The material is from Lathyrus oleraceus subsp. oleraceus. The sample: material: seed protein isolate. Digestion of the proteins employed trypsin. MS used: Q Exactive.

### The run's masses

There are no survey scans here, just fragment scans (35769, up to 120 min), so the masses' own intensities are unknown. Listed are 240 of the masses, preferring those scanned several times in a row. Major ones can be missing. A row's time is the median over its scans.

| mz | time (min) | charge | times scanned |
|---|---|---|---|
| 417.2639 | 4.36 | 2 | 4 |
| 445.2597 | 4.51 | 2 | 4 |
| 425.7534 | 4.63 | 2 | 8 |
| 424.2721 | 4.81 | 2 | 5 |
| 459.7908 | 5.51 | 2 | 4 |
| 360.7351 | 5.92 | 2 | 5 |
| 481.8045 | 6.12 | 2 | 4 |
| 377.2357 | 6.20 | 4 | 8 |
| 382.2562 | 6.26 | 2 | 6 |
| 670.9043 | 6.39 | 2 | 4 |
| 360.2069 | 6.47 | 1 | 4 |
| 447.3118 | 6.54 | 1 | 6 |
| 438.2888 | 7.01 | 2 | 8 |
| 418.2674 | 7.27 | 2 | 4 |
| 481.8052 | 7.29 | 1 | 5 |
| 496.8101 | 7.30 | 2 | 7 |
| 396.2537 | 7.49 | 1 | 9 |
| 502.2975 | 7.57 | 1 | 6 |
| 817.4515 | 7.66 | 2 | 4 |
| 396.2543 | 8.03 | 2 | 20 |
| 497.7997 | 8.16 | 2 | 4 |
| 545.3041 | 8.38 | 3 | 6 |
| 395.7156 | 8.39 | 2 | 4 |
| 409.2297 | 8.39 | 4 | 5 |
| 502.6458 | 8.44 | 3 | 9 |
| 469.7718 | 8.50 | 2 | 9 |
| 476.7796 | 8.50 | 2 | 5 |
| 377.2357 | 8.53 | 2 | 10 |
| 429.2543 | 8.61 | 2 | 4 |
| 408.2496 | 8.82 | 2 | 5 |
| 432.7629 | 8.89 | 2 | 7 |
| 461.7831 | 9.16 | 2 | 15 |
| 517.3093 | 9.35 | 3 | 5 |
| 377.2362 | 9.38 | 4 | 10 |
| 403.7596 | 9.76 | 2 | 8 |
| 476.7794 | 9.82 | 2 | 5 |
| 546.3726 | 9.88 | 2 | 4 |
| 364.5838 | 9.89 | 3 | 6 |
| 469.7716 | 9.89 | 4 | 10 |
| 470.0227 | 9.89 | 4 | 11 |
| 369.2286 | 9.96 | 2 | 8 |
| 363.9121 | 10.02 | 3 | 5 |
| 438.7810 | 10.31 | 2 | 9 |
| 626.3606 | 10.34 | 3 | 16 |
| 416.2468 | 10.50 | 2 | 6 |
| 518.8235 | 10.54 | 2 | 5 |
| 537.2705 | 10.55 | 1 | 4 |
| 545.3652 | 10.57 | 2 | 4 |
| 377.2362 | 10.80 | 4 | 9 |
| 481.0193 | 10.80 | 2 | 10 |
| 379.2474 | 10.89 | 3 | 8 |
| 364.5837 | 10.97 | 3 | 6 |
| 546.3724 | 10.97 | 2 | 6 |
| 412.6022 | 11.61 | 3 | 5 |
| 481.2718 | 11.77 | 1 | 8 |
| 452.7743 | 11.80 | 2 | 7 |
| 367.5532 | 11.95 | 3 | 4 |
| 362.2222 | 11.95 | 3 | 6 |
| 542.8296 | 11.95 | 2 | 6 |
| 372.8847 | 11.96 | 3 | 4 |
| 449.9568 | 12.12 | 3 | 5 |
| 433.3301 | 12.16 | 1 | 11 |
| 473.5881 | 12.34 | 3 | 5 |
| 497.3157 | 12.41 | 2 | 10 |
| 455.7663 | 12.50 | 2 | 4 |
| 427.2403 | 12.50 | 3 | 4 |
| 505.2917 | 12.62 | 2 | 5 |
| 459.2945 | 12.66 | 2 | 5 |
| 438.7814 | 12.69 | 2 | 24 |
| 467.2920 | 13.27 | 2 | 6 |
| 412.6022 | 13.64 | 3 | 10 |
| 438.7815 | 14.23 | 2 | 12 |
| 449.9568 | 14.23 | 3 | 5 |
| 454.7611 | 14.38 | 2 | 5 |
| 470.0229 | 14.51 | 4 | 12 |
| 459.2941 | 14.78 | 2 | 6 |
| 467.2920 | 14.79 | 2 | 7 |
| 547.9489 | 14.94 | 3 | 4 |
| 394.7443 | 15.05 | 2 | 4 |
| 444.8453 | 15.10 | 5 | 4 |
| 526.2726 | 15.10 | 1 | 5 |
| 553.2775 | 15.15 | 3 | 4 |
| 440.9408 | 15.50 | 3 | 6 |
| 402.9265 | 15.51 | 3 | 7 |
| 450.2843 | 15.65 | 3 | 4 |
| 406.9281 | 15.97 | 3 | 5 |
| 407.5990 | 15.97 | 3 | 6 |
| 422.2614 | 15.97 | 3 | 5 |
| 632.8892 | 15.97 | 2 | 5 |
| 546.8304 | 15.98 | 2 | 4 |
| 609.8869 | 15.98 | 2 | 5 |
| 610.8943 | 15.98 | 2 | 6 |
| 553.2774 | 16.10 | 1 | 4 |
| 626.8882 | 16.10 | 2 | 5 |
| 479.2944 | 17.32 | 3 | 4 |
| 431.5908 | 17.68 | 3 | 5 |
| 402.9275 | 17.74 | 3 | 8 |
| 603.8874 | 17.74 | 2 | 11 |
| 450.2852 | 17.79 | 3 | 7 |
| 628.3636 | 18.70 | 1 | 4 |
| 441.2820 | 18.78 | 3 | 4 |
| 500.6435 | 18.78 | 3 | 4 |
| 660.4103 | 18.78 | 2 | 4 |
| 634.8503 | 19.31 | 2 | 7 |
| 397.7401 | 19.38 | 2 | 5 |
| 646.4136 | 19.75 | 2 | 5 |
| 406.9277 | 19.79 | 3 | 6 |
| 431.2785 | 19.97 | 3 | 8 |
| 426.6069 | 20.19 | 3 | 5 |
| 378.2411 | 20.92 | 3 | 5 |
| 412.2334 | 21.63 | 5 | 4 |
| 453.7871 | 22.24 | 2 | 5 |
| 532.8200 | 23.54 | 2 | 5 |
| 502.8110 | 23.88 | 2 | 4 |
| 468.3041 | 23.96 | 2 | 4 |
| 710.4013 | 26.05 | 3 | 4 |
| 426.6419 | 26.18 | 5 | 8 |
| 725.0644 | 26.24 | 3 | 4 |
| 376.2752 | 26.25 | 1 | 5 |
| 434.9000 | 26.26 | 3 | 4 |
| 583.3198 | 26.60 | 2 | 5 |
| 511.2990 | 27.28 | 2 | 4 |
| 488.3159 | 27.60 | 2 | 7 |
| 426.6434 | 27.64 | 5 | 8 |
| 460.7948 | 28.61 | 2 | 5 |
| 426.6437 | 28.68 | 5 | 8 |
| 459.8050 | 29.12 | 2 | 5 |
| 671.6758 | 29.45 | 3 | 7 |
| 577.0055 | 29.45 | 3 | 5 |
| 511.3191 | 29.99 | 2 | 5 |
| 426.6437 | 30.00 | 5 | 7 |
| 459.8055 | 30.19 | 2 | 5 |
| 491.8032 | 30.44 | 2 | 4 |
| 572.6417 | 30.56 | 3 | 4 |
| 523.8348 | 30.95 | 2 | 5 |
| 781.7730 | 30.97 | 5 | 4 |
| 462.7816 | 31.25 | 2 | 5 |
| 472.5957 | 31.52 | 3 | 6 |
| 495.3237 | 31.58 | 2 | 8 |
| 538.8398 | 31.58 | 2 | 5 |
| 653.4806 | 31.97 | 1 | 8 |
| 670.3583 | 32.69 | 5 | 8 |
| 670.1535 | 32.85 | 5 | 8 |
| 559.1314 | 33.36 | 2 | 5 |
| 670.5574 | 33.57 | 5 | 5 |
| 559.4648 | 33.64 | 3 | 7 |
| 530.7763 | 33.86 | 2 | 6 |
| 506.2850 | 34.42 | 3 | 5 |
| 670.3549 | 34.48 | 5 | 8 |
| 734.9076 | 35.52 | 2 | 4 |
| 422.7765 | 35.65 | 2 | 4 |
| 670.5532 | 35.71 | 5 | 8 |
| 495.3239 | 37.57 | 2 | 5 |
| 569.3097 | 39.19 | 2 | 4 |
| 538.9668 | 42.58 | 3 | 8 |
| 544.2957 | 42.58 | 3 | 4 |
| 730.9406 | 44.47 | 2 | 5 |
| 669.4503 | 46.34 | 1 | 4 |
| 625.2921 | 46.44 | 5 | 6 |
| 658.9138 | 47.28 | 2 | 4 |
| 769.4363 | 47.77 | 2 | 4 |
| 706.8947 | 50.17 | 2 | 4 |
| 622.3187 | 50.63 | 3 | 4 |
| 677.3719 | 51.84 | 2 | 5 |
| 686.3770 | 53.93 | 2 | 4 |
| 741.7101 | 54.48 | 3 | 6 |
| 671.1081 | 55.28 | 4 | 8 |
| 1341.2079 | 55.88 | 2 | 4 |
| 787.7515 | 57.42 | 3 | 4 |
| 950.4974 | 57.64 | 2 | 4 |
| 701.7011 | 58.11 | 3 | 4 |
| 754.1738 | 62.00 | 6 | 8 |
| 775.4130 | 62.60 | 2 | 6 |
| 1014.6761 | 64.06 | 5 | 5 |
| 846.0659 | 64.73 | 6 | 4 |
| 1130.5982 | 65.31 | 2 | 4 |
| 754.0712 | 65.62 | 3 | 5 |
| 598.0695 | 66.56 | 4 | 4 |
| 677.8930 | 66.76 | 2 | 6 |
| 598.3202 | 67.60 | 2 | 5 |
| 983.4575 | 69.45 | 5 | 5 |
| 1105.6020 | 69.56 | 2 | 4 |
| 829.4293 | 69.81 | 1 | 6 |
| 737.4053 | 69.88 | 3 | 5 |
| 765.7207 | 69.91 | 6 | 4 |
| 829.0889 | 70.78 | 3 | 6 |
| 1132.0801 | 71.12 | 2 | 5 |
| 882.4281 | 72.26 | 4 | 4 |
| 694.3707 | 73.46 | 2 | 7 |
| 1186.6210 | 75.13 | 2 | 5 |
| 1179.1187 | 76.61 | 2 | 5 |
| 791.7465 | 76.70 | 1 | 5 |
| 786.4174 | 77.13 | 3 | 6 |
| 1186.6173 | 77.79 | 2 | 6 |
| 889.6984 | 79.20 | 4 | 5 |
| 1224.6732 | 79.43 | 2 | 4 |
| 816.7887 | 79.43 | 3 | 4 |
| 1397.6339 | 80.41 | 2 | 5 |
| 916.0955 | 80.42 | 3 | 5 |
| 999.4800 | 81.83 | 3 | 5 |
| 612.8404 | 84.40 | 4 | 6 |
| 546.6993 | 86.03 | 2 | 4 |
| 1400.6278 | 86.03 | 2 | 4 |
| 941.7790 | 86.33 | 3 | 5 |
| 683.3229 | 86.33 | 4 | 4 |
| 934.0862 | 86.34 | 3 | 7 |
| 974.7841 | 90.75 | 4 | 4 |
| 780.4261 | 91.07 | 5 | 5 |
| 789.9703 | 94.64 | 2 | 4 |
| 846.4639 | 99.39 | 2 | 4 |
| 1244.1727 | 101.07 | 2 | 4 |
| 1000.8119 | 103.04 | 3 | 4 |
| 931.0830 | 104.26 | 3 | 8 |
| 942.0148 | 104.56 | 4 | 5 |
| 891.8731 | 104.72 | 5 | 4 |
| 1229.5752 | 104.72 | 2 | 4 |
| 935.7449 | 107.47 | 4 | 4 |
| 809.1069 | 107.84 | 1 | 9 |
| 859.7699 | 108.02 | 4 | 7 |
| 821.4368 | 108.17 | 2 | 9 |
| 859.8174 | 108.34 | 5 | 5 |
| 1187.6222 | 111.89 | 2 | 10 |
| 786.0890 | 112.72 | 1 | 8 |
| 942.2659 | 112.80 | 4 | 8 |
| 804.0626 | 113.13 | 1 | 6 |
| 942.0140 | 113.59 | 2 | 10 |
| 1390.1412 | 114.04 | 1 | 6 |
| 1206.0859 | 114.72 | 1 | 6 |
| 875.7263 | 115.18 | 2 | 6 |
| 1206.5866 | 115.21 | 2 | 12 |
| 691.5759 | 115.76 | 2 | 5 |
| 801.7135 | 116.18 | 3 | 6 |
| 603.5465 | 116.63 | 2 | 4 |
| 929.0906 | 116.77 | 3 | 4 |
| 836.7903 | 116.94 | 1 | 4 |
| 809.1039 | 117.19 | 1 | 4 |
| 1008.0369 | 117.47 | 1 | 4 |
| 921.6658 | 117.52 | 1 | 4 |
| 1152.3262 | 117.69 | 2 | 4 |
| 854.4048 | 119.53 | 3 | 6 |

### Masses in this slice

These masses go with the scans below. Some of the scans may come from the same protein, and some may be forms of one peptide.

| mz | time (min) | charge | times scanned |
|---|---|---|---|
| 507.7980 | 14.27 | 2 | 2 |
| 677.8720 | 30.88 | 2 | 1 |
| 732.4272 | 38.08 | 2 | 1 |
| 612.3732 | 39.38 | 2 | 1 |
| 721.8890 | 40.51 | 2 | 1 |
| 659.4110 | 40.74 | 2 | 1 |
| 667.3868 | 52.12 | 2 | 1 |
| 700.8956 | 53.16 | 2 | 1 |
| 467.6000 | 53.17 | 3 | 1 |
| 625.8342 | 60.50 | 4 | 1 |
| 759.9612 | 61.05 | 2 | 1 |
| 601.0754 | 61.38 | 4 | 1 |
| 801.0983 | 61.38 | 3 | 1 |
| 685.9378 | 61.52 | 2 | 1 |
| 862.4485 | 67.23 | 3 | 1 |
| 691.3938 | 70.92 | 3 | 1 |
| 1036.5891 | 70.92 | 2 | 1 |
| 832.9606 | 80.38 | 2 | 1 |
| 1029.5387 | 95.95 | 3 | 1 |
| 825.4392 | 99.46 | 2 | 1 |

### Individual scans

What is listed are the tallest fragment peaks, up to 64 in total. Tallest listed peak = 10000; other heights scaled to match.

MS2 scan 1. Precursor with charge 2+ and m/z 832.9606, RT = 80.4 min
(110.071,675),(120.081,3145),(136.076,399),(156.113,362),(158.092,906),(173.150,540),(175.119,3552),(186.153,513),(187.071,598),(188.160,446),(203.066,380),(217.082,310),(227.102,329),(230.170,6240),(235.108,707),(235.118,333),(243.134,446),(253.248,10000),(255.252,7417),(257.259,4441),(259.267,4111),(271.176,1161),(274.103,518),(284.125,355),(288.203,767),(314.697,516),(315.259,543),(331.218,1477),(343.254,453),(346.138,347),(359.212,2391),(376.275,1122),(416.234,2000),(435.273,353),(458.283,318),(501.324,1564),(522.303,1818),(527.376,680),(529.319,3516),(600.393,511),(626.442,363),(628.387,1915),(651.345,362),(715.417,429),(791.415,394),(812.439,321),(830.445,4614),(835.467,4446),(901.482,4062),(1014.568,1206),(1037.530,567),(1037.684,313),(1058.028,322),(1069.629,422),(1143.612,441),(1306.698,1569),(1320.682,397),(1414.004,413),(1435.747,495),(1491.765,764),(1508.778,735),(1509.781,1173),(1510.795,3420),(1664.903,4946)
Top hit: (tmt)-EGLVSDAIESFIR (99%)
Source protein: Clathrin heavy chain (KIW84_021066, A0A9D4Y8V1)
What each peak is: immonium F (120.081); y1-NH3 (158.092); y1 (175.119); int DA (187.071); int SD (203.066); int ES (217.082); cleaved tag (230.170); int SF (235.108); int IE (243.134); y2-NH3 (271.176); int SDA (274.103); y2 (288.203); a1 (331.218); b1 (359.212); b2 (416.234); y3 (435.273); a3 (501.324); y4 (522.303); b3 (529.319); a4 (600.393); b4 (628.387); y5 (651.345); b5 (715.417); b6-H2O (812.439); b6 (830.445); y7 (835.467); b7 (901.482); b8 (1014.568); y9 (1037.530); b9 (1143.612); y12 (1306.698); precursor (1664.903)

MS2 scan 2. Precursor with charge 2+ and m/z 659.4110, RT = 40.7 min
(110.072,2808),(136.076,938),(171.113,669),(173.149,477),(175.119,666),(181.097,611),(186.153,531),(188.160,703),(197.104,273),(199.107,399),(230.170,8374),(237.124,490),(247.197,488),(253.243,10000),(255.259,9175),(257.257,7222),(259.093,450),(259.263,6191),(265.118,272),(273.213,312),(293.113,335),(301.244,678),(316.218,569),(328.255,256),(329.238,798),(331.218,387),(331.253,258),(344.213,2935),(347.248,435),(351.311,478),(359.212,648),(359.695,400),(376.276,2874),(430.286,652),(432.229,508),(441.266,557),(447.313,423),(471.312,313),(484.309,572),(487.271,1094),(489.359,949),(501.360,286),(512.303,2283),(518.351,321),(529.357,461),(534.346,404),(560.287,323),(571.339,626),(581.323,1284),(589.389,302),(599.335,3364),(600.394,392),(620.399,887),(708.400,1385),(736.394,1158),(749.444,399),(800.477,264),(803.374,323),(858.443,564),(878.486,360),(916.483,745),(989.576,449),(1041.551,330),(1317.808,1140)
Top hit: (tmt)-VTVAEAAAK(tmt) (90%)
Source protein: Transmembrane protein (KIW84_072066, A0A9D4VL80)
What each peak is: cleaved tag (230.170); a1 (301.244); b1 (329.238); y1 (376.276); b2 (430.286); y2 (447.313); a3 (501.360); y3 (518.351); b3 (529.357); y4 (589.389); b4 (600.394); b6 (800.477); y8 (989.576); precursor (1317.808)
Probable co-eluting peptide: (tmt)-NPASHPTYEEMIK(tmt) (3+, m/z 659.02): b2 (441.266); y2 (489.359); b3 (512.303); b4 (599.335); y3 (620.399); b5 (736.394); y4 (749.444); y5 (878.486); y6 (1041.551)

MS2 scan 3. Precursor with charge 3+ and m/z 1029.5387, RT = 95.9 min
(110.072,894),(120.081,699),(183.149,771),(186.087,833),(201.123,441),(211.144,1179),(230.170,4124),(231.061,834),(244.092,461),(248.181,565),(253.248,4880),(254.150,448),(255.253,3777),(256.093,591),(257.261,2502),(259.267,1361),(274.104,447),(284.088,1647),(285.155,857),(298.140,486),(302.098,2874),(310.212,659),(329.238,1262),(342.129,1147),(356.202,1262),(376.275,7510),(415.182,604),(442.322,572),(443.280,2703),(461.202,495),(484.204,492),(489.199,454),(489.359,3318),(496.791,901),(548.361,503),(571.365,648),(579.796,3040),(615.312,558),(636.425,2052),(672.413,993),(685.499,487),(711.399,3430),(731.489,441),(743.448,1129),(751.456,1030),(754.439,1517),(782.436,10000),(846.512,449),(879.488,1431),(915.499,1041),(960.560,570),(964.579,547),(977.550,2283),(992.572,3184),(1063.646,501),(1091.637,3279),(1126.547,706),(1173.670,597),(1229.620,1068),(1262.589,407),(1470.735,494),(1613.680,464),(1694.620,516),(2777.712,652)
Top hit: [+229.1629]-VNPGNAPLVVGQLLDDEC[+45.9877]PEDFIK[+229.1629] (90%)
Source protein: Clathrin heavy chain (KIW84_021066, A0A9D4Y8V1)
What each peak is: immonium F (120.081); int PL-CO (183.149); int NA (186.087); int PL (211.144); cleaved tag (230.170); int DD (231.061); int VGQ (285.155); int PLV (310.212); b1 (329.238); int PED (342.129); y1 (376.275); b2 (443.280); int PEDF (489.199); y2 (489.359); y3 (636.425); b5 (711.399); y4 (751.456); a6 (754.439); b6 (782.436); b7 (879.488); a8 (964.579); y6 (977.550); b8 (992.572); a9 (1063.646); b9 (1091.637); y7 (1126.547)
Probable co-eluting peptide: (tmt)-IVETAGDNEALLFEALNVNDEILK(tmt) (3+, m/z 1030.23): b2 (442.322); b3 (571.365); b4 (672.413); y4 (731.489); b5 (743.448); y5 (846.512); b7 (915.499); y6 (960.560); y8 (1173.670); b10 (1229.620)

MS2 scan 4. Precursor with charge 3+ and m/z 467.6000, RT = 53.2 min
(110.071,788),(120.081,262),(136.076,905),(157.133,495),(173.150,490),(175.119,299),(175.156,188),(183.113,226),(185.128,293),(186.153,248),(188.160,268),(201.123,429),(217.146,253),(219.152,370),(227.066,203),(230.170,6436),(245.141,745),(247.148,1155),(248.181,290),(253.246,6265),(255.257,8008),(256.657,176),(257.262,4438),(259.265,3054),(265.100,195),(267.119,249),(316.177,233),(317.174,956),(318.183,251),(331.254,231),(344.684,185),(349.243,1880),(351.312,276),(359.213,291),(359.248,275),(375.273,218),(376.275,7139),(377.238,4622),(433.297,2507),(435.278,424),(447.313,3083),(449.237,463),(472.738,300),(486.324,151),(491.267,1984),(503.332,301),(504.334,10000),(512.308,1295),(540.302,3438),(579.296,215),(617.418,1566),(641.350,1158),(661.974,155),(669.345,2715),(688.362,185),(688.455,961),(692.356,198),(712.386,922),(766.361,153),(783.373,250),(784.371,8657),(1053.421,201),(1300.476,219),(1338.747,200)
Top hit: (tmt)-FYEDLGAK(tmt) (99%)
Source protein: N-acetyltransferase domain-containing protein (KIW84_062917, A0A9D4W7K5)
What each peak is: immonium F (120.081); immonium Y (136.076); cleaved tag (230.170); a1 (349.243); y1-NH3 (359.248); y1 (376.275); b1 (377.238); y2 (447.313); y3-H2O (486.324); y3 (504.334); a2 (512.308); b2 (540.302); y4 (617.418); a3 (641.350); b3 (669.345); b4-H2O (766.361); b4 (784.371)

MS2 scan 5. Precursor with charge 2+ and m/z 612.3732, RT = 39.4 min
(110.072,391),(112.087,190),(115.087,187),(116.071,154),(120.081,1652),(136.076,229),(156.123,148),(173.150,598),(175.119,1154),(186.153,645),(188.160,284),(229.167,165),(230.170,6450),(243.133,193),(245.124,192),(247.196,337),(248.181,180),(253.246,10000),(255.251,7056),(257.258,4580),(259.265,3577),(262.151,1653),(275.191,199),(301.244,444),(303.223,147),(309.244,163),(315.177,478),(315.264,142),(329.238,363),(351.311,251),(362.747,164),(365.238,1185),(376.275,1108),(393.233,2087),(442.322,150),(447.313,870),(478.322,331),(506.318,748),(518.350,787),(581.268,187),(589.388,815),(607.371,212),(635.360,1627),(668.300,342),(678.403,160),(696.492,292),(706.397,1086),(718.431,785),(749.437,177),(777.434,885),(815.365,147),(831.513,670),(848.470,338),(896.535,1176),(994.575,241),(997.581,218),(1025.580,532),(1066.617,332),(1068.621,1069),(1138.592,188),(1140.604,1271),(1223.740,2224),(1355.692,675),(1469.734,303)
Top hit: (tmt)-YIEAAAK(tmt) (99%)
Source protein: Clathrin heavy chain (KIW84_021066, A0A9D4Y8V1)
What each peak is: immonium Y (136.076); cleaved tag (230.170); a1 (365.238); y1 (376.275); b1 (393.233); y2 (447.313); a2 (478.322); b2 (506.318); y3 (518.350); y4 (589.388); a3 (607.371); b3 (635.360); a4 (678.403); b4 (706.397); y5 (718.431); a5 (749.437); b5 (777.434); y6 (831.513); b6 (848.470); precursor (1223.740)

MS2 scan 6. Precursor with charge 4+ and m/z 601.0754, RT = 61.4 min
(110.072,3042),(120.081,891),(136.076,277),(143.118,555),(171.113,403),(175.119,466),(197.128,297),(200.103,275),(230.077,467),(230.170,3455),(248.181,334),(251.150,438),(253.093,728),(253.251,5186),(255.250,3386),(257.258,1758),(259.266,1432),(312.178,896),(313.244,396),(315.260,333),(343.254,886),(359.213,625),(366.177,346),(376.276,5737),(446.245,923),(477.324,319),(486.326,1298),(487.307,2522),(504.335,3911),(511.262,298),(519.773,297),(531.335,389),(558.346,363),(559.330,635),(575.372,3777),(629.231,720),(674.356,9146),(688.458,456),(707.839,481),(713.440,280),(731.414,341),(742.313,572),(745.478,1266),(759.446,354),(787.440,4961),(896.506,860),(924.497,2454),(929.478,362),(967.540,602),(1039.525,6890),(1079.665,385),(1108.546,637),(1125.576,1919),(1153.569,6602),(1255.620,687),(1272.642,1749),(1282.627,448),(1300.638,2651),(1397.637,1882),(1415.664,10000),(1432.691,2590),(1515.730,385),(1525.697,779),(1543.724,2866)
Top hit: (tmt)-ESIDLHDNFDQIGLAQK(tmt) (99%)
Source protein: Clathrin heavy chain (KIW84_021066, A0A9D4Y8V1)
What each peak is: immonium H (110.072); immonium F (120.081); int IG-CO (143.118); int IG (171.113); int AQ (200.103); int DN (230.077); cleaved tag (230.170); int LH (251.150); int HD (253.093); b1 (359.213); int DLH (366.177); y1 (376.276); b2 (446.245); y2-H2O (486.326); y2-NH3 (487.307); y2 (504.335); b7-H2O++ (511.262); a3 (531.335); y3-NH3 (558.346); b3 (559.330); y3 (575.372); b4 (674.356); y4 (688.458); y5 (745.478); a5 (759.446); b5 (787.440); a6 (896.506); b6 (924.497); b7 (1039.525); a8 (1125.576); b8 (1153.569); a9 (1272.642); b9-H2O (1282.627); b9 (1300.638); b10 (1415.664); a11 (1515.730); b11 (1543.724)

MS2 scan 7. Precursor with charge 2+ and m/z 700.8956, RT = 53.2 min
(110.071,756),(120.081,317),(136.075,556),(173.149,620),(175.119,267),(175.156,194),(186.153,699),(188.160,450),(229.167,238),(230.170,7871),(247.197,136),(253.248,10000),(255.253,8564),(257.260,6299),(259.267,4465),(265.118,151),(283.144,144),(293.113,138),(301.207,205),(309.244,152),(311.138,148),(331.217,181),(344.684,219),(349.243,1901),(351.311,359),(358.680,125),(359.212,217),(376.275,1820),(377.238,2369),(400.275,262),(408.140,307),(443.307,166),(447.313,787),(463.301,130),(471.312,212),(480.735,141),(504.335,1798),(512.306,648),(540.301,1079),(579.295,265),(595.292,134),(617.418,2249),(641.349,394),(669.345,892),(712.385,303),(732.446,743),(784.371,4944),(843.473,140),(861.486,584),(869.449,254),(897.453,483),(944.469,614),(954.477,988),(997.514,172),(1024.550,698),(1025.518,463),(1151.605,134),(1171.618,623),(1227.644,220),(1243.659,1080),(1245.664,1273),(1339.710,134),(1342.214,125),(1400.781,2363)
Same neutral mass as scan 4, in a different charge state and at about the same time. Shared peaks include that scan's b1, b2, b3, b4, y1, y2, y3 and y4.
Top hit: (tmt)-FYEDLGAK(tmt) (99%)
Source protein: N-acetyltransferase domain-containing protein (KIW84_062917, A0A9D4W7K5)
What each peak is: immonium F (120.081); immonium Y (136.075); cleaved tag (230.170); a1 (349.243); y1 (376.275); b1 (377.238); int YED (408.140); y2 (447.313); y3 (504.335); a2 (512.306); b2 (540.301); y4 (617.418); a3 (641.349); b3 (669.345); y5 (732.446); b4 (784.371); y6-H2O (843.473); y6 (861.486); b5 (897.453); b6 (954.477); a7 (997.514); y7 (1024.550); b7 (1025.518); precursor (1400.781)

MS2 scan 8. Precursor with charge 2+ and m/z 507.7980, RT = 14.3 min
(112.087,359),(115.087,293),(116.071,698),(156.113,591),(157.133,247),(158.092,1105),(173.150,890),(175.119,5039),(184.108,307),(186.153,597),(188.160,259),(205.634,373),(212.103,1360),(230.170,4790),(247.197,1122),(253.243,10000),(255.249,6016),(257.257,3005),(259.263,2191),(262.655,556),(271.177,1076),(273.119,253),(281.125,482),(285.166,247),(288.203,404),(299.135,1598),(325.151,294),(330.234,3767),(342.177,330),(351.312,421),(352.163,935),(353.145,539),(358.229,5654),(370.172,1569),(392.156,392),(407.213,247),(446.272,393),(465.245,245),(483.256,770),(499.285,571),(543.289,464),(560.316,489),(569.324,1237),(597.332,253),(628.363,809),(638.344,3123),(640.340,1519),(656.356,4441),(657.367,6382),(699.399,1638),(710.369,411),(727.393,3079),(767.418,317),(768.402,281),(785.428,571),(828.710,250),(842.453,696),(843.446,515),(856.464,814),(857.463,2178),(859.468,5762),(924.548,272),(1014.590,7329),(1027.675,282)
Top hit: (tmt)-QPNSAIR (99%)
Source protein: Ribosomal 40S subunit protein S23B (KIW84_031700, A0A9D5B0Y2)
What each peak is: immonium R-NH3 (112.087); y1-NH3 (158.092); y1 (175.119); cleaved tag (230.170); y2-NH3 (271.177); int NSA (273.119); int PNS-H2O (281.125); y2 (288.203); int PNS (299.135); a1 (330.234); b1 (358.229); int PNSA (370.172); y4 (446.272); int PNSAI (483.256); precursor-NH3++ (499.285); y5-NH3 (543.289); y5 (560.316); b3 (569.324); a4 (628.363); b4-H2O (638.344); y6-NH3 (640.340); b4 (656.356); y6 (657.367); a5 (699.399); b5-NH3 (710.369); b5 (727.393); precursor (1014.590)

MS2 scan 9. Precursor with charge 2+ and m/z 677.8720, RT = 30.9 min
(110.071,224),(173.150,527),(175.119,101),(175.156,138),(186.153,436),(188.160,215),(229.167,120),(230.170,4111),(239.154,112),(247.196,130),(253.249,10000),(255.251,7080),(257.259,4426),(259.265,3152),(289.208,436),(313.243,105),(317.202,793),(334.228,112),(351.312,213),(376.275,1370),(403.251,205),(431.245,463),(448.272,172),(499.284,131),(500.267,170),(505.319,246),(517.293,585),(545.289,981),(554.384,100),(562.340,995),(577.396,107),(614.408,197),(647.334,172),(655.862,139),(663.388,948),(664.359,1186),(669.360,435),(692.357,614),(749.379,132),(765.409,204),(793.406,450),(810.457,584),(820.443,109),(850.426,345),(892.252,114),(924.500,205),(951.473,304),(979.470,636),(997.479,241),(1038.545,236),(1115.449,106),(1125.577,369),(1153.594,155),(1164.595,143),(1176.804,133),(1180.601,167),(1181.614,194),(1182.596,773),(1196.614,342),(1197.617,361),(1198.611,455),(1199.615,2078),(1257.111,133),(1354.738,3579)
Top hit: (tmt)-SNNFTGEK(tmt) (99%)
Source protein: Eukaryotic translation initiation factor 3 subunit H (KIW84_035680, A0A9D4Y4D3)
What each peak is: cleaved tag (230.170); a1 (289.208); b1 (317.202); y1 (376.275); a2 (403.251); b2 (431.245); y2 (505.319); a3 (517.293); b3 (545.289); y3 (562.340); y4 (663.388); a4 (664.359); precursor-NH3++ (669.360); b4 (692.357); a5 (765.409); b5 (793.406); y5 (810.457); b6 (850.426); y6 (924.500); a7 (951.473); b7 (979.470); y7 (1038.545); precursor (1354.738)

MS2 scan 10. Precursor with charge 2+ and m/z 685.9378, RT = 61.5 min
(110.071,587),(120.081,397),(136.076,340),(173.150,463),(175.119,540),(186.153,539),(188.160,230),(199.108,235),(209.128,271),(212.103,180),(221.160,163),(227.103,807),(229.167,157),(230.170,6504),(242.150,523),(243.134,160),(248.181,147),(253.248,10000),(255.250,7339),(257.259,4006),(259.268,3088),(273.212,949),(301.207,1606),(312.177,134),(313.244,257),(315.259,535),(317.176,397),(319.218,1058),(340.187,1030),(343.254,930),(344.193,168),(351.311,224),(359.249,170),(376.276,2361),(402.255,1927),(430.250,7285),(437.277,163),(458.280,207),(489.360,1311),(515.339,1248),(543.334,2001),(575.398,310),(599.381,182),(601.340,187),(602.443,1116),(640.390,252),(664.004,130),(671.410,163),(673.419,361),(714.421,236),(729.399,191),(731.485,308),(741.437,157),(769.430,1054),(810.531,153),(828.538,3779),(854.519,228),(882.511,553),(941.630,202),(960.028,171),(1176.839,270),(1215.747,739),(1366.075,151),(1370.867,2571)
Top hit: (tmt)-AEIPELLK(tmt) (99%)
Source protein: Delta-1-pyrroline-5-carboxylate synthase (KIW84_053650, A0A9D4WVI4)
What each peak is: cleaved tag (230.170); a1 (273.212); b1 (301.207); int EIP (340.187); y1-NH3 (359.249); y1 (376.276); a2 (402.255); b2 (430.250); y2 (489.360); a3 (515.339); b3 (543.334); y3 (602.443); b4 (640.390); y4 (731.485); a5 (741.437); b5 (769.430); y5-H2O (810.531); y5 (828.538); a6 (854.519); b6 (882.511); y6 (941.630); precursor (1370.867)

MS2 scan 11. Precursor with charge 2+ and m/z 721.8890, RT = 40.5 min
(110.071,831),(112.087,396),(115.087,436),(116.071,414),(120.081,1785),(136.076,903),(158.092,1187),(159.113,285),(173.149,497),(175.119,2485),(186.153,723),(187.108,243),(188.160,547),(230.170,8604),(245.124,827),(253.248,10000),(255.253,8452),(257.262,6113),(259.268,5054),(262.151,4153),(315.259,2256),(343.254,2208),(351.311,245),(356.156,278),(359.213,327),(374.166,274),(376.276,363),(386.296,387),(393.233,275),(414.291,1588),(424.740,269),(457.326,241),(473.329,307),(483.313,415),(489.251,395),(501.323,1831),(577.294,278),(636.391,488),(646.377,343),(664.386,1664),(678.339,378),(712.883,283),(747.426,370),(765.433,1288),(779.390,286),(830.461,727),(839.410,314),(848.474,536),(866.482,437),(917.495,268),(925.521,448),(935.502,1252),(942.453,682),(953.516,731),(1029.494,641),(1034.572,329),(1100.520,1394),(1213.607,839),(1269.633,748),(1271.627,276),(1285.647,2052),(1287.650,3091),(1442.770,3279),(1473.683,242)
Top hit: (tmt)-LASYTTSVESR (99%)
Source protein: Protein DJ-1 B (KIW84_056706, A0A9D4X3Y5)
What each peak is: immonium R-NH3 (112.087); immonium Y (136.076); y1-NH3 (158.092); y1 (175.119); cleaved tag (230.170); y2-NH3 (245.124); y2 (262.151); a1 (315.259); b1 (343.254); y3-NH3 (374.166); a2 (386.296); b2 (414.291); a3 (473.329); b3-H2O (483.313); b3 (501.323); y5 (577.294); a4 (636.391); b4-H2O (646.377); b4 (664.386); y6 (678.339); precursor-H2O++ (712.883); b5-H2O (747.426); b5 (765.433); y7 (779.390); b6-H2O (848.474); b6 (866.482); a7 (925.521); b7-H2O (935.502); y8 (942.453); b7 (953.516); y9 (1029.494); b8-H2O (1034.572); y10 (1100.520); precursor (1442.770)

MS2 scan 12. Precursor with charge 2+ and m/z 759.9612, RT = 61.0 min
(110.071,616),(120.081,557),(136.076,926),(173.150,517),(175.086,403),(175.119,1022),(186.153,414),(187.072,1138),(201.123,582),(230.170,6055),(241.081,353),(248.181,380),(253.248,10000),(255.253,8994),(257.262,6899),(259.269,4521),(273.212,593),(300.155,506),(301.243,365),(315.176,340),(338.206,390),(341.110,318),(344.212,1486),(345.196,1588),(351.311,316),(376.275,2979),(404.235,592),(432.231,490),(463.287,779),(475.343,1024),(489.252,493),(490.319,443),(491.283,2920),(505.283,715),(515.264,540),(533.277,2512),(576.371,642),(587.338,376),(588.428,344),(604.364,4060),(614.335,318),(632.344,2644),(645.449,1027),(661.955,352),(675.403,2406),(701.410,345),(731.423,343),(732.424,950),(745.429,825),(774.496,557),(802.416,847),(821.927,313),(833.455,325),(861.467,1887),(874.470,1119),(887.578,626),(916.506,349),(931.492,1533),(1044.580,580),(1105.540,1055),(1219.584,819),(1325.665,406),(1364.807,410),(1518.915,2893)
Top hit: (tmt)-DSTVLEGLVK(tmt) (99%)
Source protein: Protein DJ-1 B (KIW84_056706, A0A9D4X3Y5)
What each peak is: cleaved tag (230.170); int LEG (300.155); b1 (345.196); y1 (376.275); a2 (404.235); b2 (432.231); y2 (475.343); a3 (505.283); b3-H2O (515.264); b3 (533.277); y3 (588.428); b4-H2O (614.335); b4 (632.344); y4 (645.449); b5 (745.429); y5 (774.496); b6 (874.470); y6 (887.578); b7 (931.492); b8 (1044.580); precursor (1518.915)

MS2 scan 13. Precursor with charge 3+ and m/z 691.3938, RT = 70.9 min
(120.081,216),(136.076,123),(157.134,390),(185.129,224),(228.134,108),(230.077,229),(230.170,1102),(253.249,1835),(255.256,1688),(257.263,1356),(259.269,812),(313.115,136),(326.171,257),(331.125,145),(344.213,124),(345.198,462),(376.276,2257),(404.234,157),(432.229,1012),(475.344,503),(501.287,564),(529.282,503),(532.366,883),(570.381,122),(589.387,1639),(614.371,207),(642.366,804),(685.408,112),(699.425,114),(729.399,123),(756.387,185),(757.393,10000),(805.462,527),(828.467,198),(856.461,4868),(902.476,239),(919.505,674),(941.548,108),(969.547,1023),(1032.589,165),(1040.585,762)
Top hit: (tmt)-DSPLDVIAINDTGGVK(tmt) (99%)
Source protein: Glyceraldehyde-3-phosphate dehydrogenase A, chloroplastic (GAPA, P12858)
What each peak is: int IA-CO (157.134); int IA (185.129); int IN (228.134); int ND (230.077); cleaved tag (230.170); int NDT-H2O (313.115); int PLD (326.171); int NDT (331.125); b1 (345.198); y1 (376.276); a2 (404.234); b2 (432.229); y2 (475.344); a3 (501.287); b3 (529.282); y3 (532.366); y4 (589.387); a4 (614.371); b4 (642.366); a5 (729.399); b5 (757.393); y6 (805.462); a6 (828.467); b6 (856.461); y7-NH3 (902.476); y7 (919.505); a7 (941.548); b7 (969.547); y8 (1032.589); b8 (1040.585)

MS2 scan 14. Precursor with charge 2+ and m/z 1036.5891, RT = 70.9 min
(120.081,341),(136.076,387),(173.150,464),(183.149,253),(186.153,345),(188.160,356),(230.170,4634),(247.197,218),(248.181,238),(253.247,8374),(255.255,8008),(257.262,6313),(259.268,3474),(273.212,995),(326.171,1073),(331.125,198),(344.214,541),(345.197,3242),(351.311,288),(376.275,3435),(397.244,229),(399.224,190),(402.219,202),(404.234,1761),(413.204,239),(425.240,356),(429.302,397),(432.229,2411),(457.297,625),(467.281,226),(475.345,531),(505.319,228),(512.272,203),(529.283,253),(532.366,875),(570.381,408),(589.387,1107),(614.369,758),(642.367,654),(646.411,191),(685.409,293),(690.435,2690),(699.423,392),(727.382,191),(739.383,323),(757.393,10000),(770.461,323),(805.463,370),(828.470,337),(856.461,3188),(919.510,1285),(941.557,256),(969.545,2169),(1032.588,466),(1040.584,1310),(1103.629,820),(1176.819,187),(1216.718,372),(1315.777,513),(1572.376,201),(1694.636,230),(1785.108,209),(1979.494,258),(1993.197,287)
The same neutral mass as scan 13, in a different charge state and at about the same time. Recurring here: scan 13's b8, y1, y2, y3, y4, y6, y7 and y8.
Top hit: (tmt)-DSPLDVIAINDTGGVK(tmt) (99%)
Source protein: Glyceraldehyde-3-phosphate dehydrogenase A, chloroplastic (GAPA, P12858)
What each peak is: cleaved tag (230.170); int PLD (326.171); int NDT (331.125); b1 (345.197); y1 (376.275); int DVIA (399.224); a2 (404.234); int SPLD (413.204); int PLDV (425.240); b2 (432.229); y2 (475.345); b3 (529.283); y3 (532.366); y4 (589.387); a4 (614.369); b4 (642.367); y5 (690.435); b5-H2O (739.383); b5 (757.393); y6 (805.463); a6 (828.470); b6 (856.461); y7 (919.510); a7 (941.557); b7 (969.545); y8 (1032.588); b8 (1040.584); y9 (1103.629); y10 (1216.718); y11 (1315.777)

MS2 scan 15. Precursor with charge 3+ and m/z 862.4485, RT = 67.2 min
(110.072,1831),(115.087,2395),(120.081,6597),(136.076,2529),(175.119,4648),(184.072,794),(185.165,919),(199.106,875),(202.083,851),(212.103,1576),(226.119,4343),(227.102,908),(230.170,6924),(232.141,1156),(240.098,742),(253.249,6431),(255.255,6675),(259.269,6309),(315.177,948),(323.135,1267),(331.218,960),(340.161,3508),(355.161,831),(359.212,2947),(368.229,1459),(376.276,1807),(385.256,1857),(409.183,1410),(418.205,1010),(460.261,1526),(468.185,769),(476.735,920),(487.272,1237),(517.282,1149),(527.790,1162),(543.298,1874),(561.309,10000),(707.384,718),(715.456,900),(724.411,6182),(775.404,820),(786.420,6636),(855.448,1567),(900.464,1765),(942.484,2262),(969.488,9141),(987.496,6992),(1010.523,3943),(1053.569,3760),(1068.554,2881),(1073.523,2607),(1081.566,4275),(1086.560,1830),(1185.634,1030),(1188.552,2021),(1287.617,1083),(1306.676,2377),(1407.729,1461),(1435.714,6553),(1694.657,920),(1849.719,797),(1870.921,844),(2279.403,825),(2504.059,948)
Top hit: (tmt)-ETTPQNSVVIVDMSMPNQPLR (99%)
Source protein: Clathrin heavy chain (KIW84_021066, A0A9D4Y8V1)
What each peak is: y1 (175.119); int NS-H2O (184.072); int TP (199.106); int NS (202.083); int PN (212.103); int PQ (226.119); cleaved tag (230.170); a1 (331.218); int PQN (340.161); b1 (359.212); y3-NH3 (368.229); y3 (385.256); b2 (460.261); b3-H2O (543.298); b3 (561.309); y6-NH3 (707.384); y6 (724.411); b5 (786.420); y7 (855.448); b6 (900.464); y8 (942.484); b7-H2O (969.488); b7 (987.496); b8-H2O (1068.554); y9 (1073.523); b8 (1086.560); b9 (1185.634); y10 (1188.552); y11 (1287.617)

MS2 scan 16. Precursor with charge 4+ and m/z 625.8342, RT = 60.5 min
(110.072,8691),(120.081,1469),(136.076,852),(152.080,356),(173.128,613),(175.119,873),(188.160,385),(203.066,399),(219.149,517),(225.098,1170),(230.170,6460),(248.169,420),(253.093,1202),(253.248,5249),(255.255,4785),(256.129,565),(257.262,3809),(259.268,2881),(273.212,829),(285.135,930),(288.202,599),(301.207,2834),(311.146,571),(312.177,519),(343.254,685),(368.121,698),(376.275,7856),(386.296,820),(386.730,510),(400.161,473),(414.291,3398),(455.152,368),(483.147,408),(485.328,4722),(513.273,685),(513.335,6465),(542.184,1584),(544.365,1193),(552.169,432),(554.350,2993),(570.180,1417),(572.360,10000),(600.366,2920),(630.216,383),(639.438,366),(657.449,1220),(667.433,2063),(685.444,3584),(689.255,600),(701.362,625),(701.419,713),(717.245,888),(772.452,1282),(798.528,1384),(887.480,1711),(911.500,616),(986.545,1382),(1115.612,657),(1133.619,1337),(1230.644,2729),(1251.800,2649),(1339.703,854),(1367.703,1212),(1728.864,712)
Top hit: (tmt)-AIASLLSDDDHFVDATSHK(tmt) (99%)
Source protein: Uncharacterized protein (KIW84_053031, A0A9D5AG35)
What each peak is: immonium H (110.072); immonium F (120.081); int SD (203.066); int SH (225.098); cleaved tag (230.170); int DH (253.093); a1 (273.212); int HF (285.135); b1 (301.207); int DDH (368.121); y1 (376.275); a2 (386.296); y5++ (386.730); int DHF (400.161); b2 (414.291); int DDDH (483.147); b3 (485.328); y2 (513.335); a4 (544.365); b4-H2O (554.350); b4 (572.360); y3 (600.366); a5 (657.449); b5-H2O (667.433); b5 (685.444); y4 (701.419); y5 (772.452); b6 (798.528); y6 (887.480); y7 (986.545); b9 (1115.612); y8 (1133.619); b10 (1230.644); a11 (1339.703); b11 (1367.703); b14 (1728.864)

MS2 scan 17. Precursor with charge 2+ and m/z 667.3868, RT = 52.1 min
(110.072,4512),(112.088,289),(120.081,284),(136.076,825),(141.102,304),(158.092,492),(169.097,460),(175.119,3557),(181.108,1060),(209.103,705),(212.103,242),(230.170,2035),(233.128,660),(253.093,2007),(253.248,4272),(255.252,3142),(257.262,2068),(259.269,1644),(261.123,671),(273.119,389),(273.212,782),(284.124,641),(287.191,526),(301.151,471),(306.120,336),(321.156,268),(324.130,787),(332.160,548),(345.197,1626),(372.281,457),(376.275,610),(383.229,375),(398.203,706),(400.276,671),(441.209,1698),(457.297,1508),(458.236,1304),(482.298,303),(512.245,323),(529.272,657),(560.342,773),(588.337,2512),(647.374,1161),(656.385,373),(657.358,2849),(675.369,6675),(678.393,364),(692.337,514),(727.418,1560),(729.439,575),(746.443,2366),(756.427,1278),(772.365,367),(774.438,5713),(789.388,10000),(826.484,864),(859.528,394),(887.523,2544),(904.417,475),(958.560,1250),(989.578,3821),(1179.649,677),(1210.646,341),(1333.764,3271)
Top hit: (tmt)-DPTLAVVAYR (99%)
Source protein: Clathrin heavy chain (KIW84_021066, A0A9D4Y8V1)
What each peak is: immonium R-NH3 (112.088); immonium Y (136.076); y1-NH3 (158.092); y1 (175.119); cleaved tag (230.170); y2-NH3 (321.156); b1 (345.197); int PTLA (383.229); int PTLAV (482.298); b4 (656.385); y6 (678.393); b5 (727.418); b6 (826.484); y9 (989.578); precursor (1333.764)
Probable co-eluting peptide: (tmt)-GLGMSVIAHDPYAPADR (3+, m/z 667.01): b2 (400.276); b3 (457.297); y4 (458.236); y5 (529.272); b4 (588.337); b5 (675.369); y6 (692.337); b6 (774.438); y7 (789.388); b7 (887.523); y8 (904.417); b8 (958.560); b10 (1210.646)

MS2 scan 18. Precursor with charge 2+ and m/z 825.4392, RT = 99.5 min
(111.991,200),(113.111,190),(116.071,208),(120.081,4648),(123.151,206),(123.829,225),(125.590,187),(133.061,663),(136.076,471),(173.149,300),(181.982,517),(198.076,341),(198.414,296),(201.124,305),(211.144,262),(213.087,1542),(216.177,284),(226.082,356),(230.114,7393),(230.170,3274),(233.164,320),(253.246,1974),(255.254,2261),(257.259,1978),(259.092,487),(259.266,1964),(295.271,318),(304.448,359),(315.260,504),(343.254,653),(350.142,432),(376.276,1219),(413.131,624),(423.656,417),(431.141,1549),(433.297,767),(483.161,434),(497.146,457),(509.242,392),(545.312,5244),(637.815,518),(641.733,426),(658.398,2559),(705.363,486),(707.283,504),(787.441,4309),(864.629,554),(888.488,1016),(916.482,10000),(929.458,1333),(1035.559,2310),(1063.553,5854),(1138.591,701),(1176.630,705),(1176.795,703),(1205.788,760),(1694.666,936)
Top hit: (tmt)-LSDIEEFILMPN (99%)
Source protein: Clathrin heavy chain (KIW84_021066, A0A9D4Y8V1)
What each peak is: immonium F (120.081); y1 (133.061); y2-NH3 (213.087); y2 (230.114); cleaved tag (230.170); int EE (259.092); a1 (315.260); b1 (343.254); b3 (545.312); b4 (658.398); b5 (787.441); a6 (888.488); b6 (916.482); a7 (1035.559); b7 (1063.553); b8 (1176.630)

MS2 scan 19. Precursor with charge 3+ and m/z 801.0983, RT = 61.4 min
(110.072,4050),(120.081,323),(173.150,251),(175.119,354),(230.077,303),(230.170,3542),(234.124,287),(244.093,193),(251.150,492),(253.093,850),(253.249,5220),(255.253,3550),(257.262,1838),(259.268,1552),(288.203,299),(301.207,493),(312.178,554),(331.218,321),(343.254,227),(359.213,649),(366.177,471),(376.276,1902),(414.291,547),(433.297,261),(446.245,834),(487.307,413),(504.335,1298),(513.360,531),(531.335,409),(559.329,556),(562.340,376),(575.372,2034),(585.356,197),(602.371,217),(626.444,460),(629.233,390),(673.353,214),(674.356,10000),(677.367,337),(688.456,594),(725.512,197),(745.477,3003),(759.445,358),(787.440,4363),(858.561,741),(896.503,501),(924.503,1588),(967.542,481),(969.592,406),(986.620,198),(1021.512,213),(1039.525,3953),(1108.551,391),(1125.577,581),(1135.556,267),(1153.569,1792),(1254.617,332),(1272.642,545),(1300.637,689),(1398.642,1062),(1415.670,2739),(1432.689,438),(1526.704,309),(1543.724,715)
The same neutral mass as scan 6, at another charge and at about the same time. Recurring here: scan 6's b9, b10, b11, y1, y2, y3, y4 and y5.
Top hit: (tmt)-ESIDLHDNFDQIGLAQK(tmt) (99%)
Source protein: Clathrin heavy chain (KIW84_021066, A0A9D4Y8V1)
What each peak is: immonium H (110.072); immonium F (120.081); int DN (230.077); cleaved tag (230.170); int DQ (244.093); int LH (251.150); int HD (253.093); a1 (331.218); b1 (359.213); int DLH (366.177); y1 (376.276); b2 (446.245); y2-NH3 (487.307); y2 (504.335); a3 (531.335); b3 (559.329); y3 (575.372); b4 (674.356); y4 (688.456); y5 (745.477); a5 (759.445); b5 (787.440); y6 (858.561); a6 (896.503); b6 (924.503); y7-NH3 (969.592); y7 (986.620); b7-H2O (1021.512); b7 (1039.525); a8 (1125.577); b8-H2O (1135.556); b8 (1153.569); a9 (1272.642); b9 (1300.637); b10-NH3 (1398.642); b10 (1415.670); b11-NH3 (1526.704); b11 (1543.724)

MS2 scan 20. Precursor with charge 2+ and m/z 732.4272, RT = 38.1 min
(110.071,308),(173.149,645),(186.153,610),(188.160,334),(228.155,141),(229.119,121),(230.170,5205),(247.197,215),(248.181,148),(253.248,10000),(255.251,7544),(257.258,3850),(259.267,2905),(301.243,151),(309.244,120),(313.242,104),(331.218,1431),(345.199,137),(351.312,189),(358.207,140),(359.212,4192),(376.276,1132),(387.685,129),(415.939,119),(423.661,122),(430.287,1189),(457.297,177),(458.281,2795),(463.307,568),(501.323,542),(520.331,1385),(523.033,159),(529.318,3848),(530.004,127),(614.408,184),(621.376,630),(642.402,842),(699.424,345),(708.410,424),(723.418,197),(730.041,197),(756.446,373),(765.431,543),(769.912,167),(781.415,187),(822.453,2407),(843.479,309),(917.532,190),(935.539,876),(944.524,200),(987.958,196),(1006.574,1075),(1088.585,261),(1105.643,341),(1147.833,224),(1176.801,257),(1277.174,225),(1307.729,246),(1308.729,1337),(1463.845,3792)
Top hit: (tmt)-EVALGGSTGSK(tmt) (99%)
Source protein: Transmembrane protein (KIW84_072066, A0A9D4VL80)
What each peak is: cleaved tag (230.170); a1 (331.218); b1 (359.212); y1 (376.276); a2 (430.287); b2 (458.281); y2 (463.307); a3 (501.323); y3 (520.331); b3 (529.318); a4 (614.408); y4 (621.376); b4 (642.402); b5 (699.424); y5 (708.410); precursor-H2O++ (723.418); b6 (756.446); y6 (765.431); y7 (822.453); b7 (843.479); y8-H2O (917.532); y8 (935.539); b8 (944.524); y9 (1006.574); b10 (1088.585); y10 (1105.643); precursor (1463.845)

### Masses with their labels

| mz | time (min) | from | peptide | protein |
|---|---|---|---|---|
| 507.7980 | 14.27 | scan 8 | (tmt)-QPNSAIR | Ribosomal 40S subunit protein S23B (A0A9D5B0Y2) |
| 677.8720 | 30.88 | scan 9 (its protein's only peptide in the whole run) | (tmt)-SNNFTGEK(tmt) | Eukaryotic translation initiation factor 3 subunit H (A0A9D4Y4D3) (rests on one peptide) |
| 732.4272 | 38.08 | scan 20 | (tmt)-EVALGGSTGSK(tmt) | Transmembrane protein (A0A9D4VL80) |
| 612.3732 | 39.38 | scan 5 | (tmt)-YIEAAAK(tmt) | Clathrin heavy chain (A0A9D4Y8V1) |
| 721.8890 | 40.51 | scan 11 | (tmt)-LASYTTSVESR | Protein DJ-1 B (A0A9D4X3Y5) |
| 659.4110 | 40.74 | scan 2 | (tmt)-VTVAEAAAK(tmt) | Transmembrane protein (A0A9D4VL80) |
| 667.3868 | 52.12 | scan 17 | (tmt)-DPTLAVVAYR | Clathrin heavy chain (A0A9D4Y8V1) |
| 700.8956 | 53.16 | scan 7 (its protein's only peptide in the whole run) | (tmt)-FYEDLGAK(tmt) | N-acetyltransferase domain-containing protein (A0A9D4W7K5) (rests on one peptide) |
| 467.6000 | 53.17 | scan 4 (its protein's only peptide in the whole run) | (tmt)-FYEDLGAK(tmt) | N-acetyltransferase domain-containing protein (A0A9D4W7K5) (rests on one peptide) |
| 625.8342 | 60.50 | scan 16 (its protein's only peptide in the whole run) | (tmt)-AIASLLSDDDHFVDATSHK(tmt) | Uncharacterized protein (A0A9D5AG35) (rests on one peptide) |
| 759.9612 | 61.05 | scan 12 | (tmt)-DSTVLEGLVK(tmt) | Protein DJ-1 B (A0A9D4X3Y5) |
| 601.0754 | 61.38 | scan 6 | (tmt)-ESIDLHDNFDQIGLAQK(tmt) | Clathrin heavy chain (A0A9D4Y8V1) |
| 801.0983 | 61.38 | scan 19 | (tmt)-ESIDLHDNFDQIGLAQK(tmt) | Clathrin heavy chain (A0A9D4Y8V1) |
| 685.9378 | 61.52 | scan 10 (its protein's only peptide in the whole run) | (tmt)-AEIPELLK(tmt) | Delta-1-pyrroline-5-carboxylate synthase (A0A9D4WVI4) (rests on one peptide) |
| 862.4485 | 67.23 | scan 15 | (tmt)-ETTPQNSVVIVDMSMPNQPLR | Clathrin heavy chain (A0A9D4Y8V1) |
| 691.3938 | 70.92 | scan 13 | (tmt)-DSPLDVIAINDTGGVK(tmt) | GAPA |
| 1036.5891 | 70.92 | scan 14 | (tmt)-DSPLDVIAINDTGGVK(tmt) | GAPA |
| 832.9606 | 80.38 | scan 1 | (tmt)-EGLVSDAIESFIR | Clathrin heavy chain (A0A9D4Y8V1) |
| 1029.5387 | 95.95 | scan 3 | [+229.1629]-VNPGNAPLVVGQLLDDEC[+45.9877]PEDFIK[+229.1629] | Clathrin heavy chain (A0A9D4Y8V1) |
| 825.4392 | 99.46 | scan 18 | (tmt)-LSDIEEFILMPN | Clathrin heavy chain (A0A9D4Y8V1) |

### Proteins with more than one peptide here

- Scans 1, 3, 5, 6, 15, 17, 18 and 19: 7 peptides of Clathrin heavy chain (KIW84_021066, A0A9D4Y8V1). These scans cover residues 42-62, 744-750, 820-843, 926-935, 1131-1143, 1196-1207 and 1495-1511 of its 1703 residues.
- Scans 2 and 20: 2 peptides of Transmembrane protein (KIW84_072066, A0A9D4VL80). These scans cover residues 132-140 and 406-416 of its 580 residues.
- Scans 11 and 12: 2 peptides of Protein DJ-1 B (KIW84_056706, A0A9D4X3Y5). These scans cover residues 128-137 and 178-188 of its 437 residues.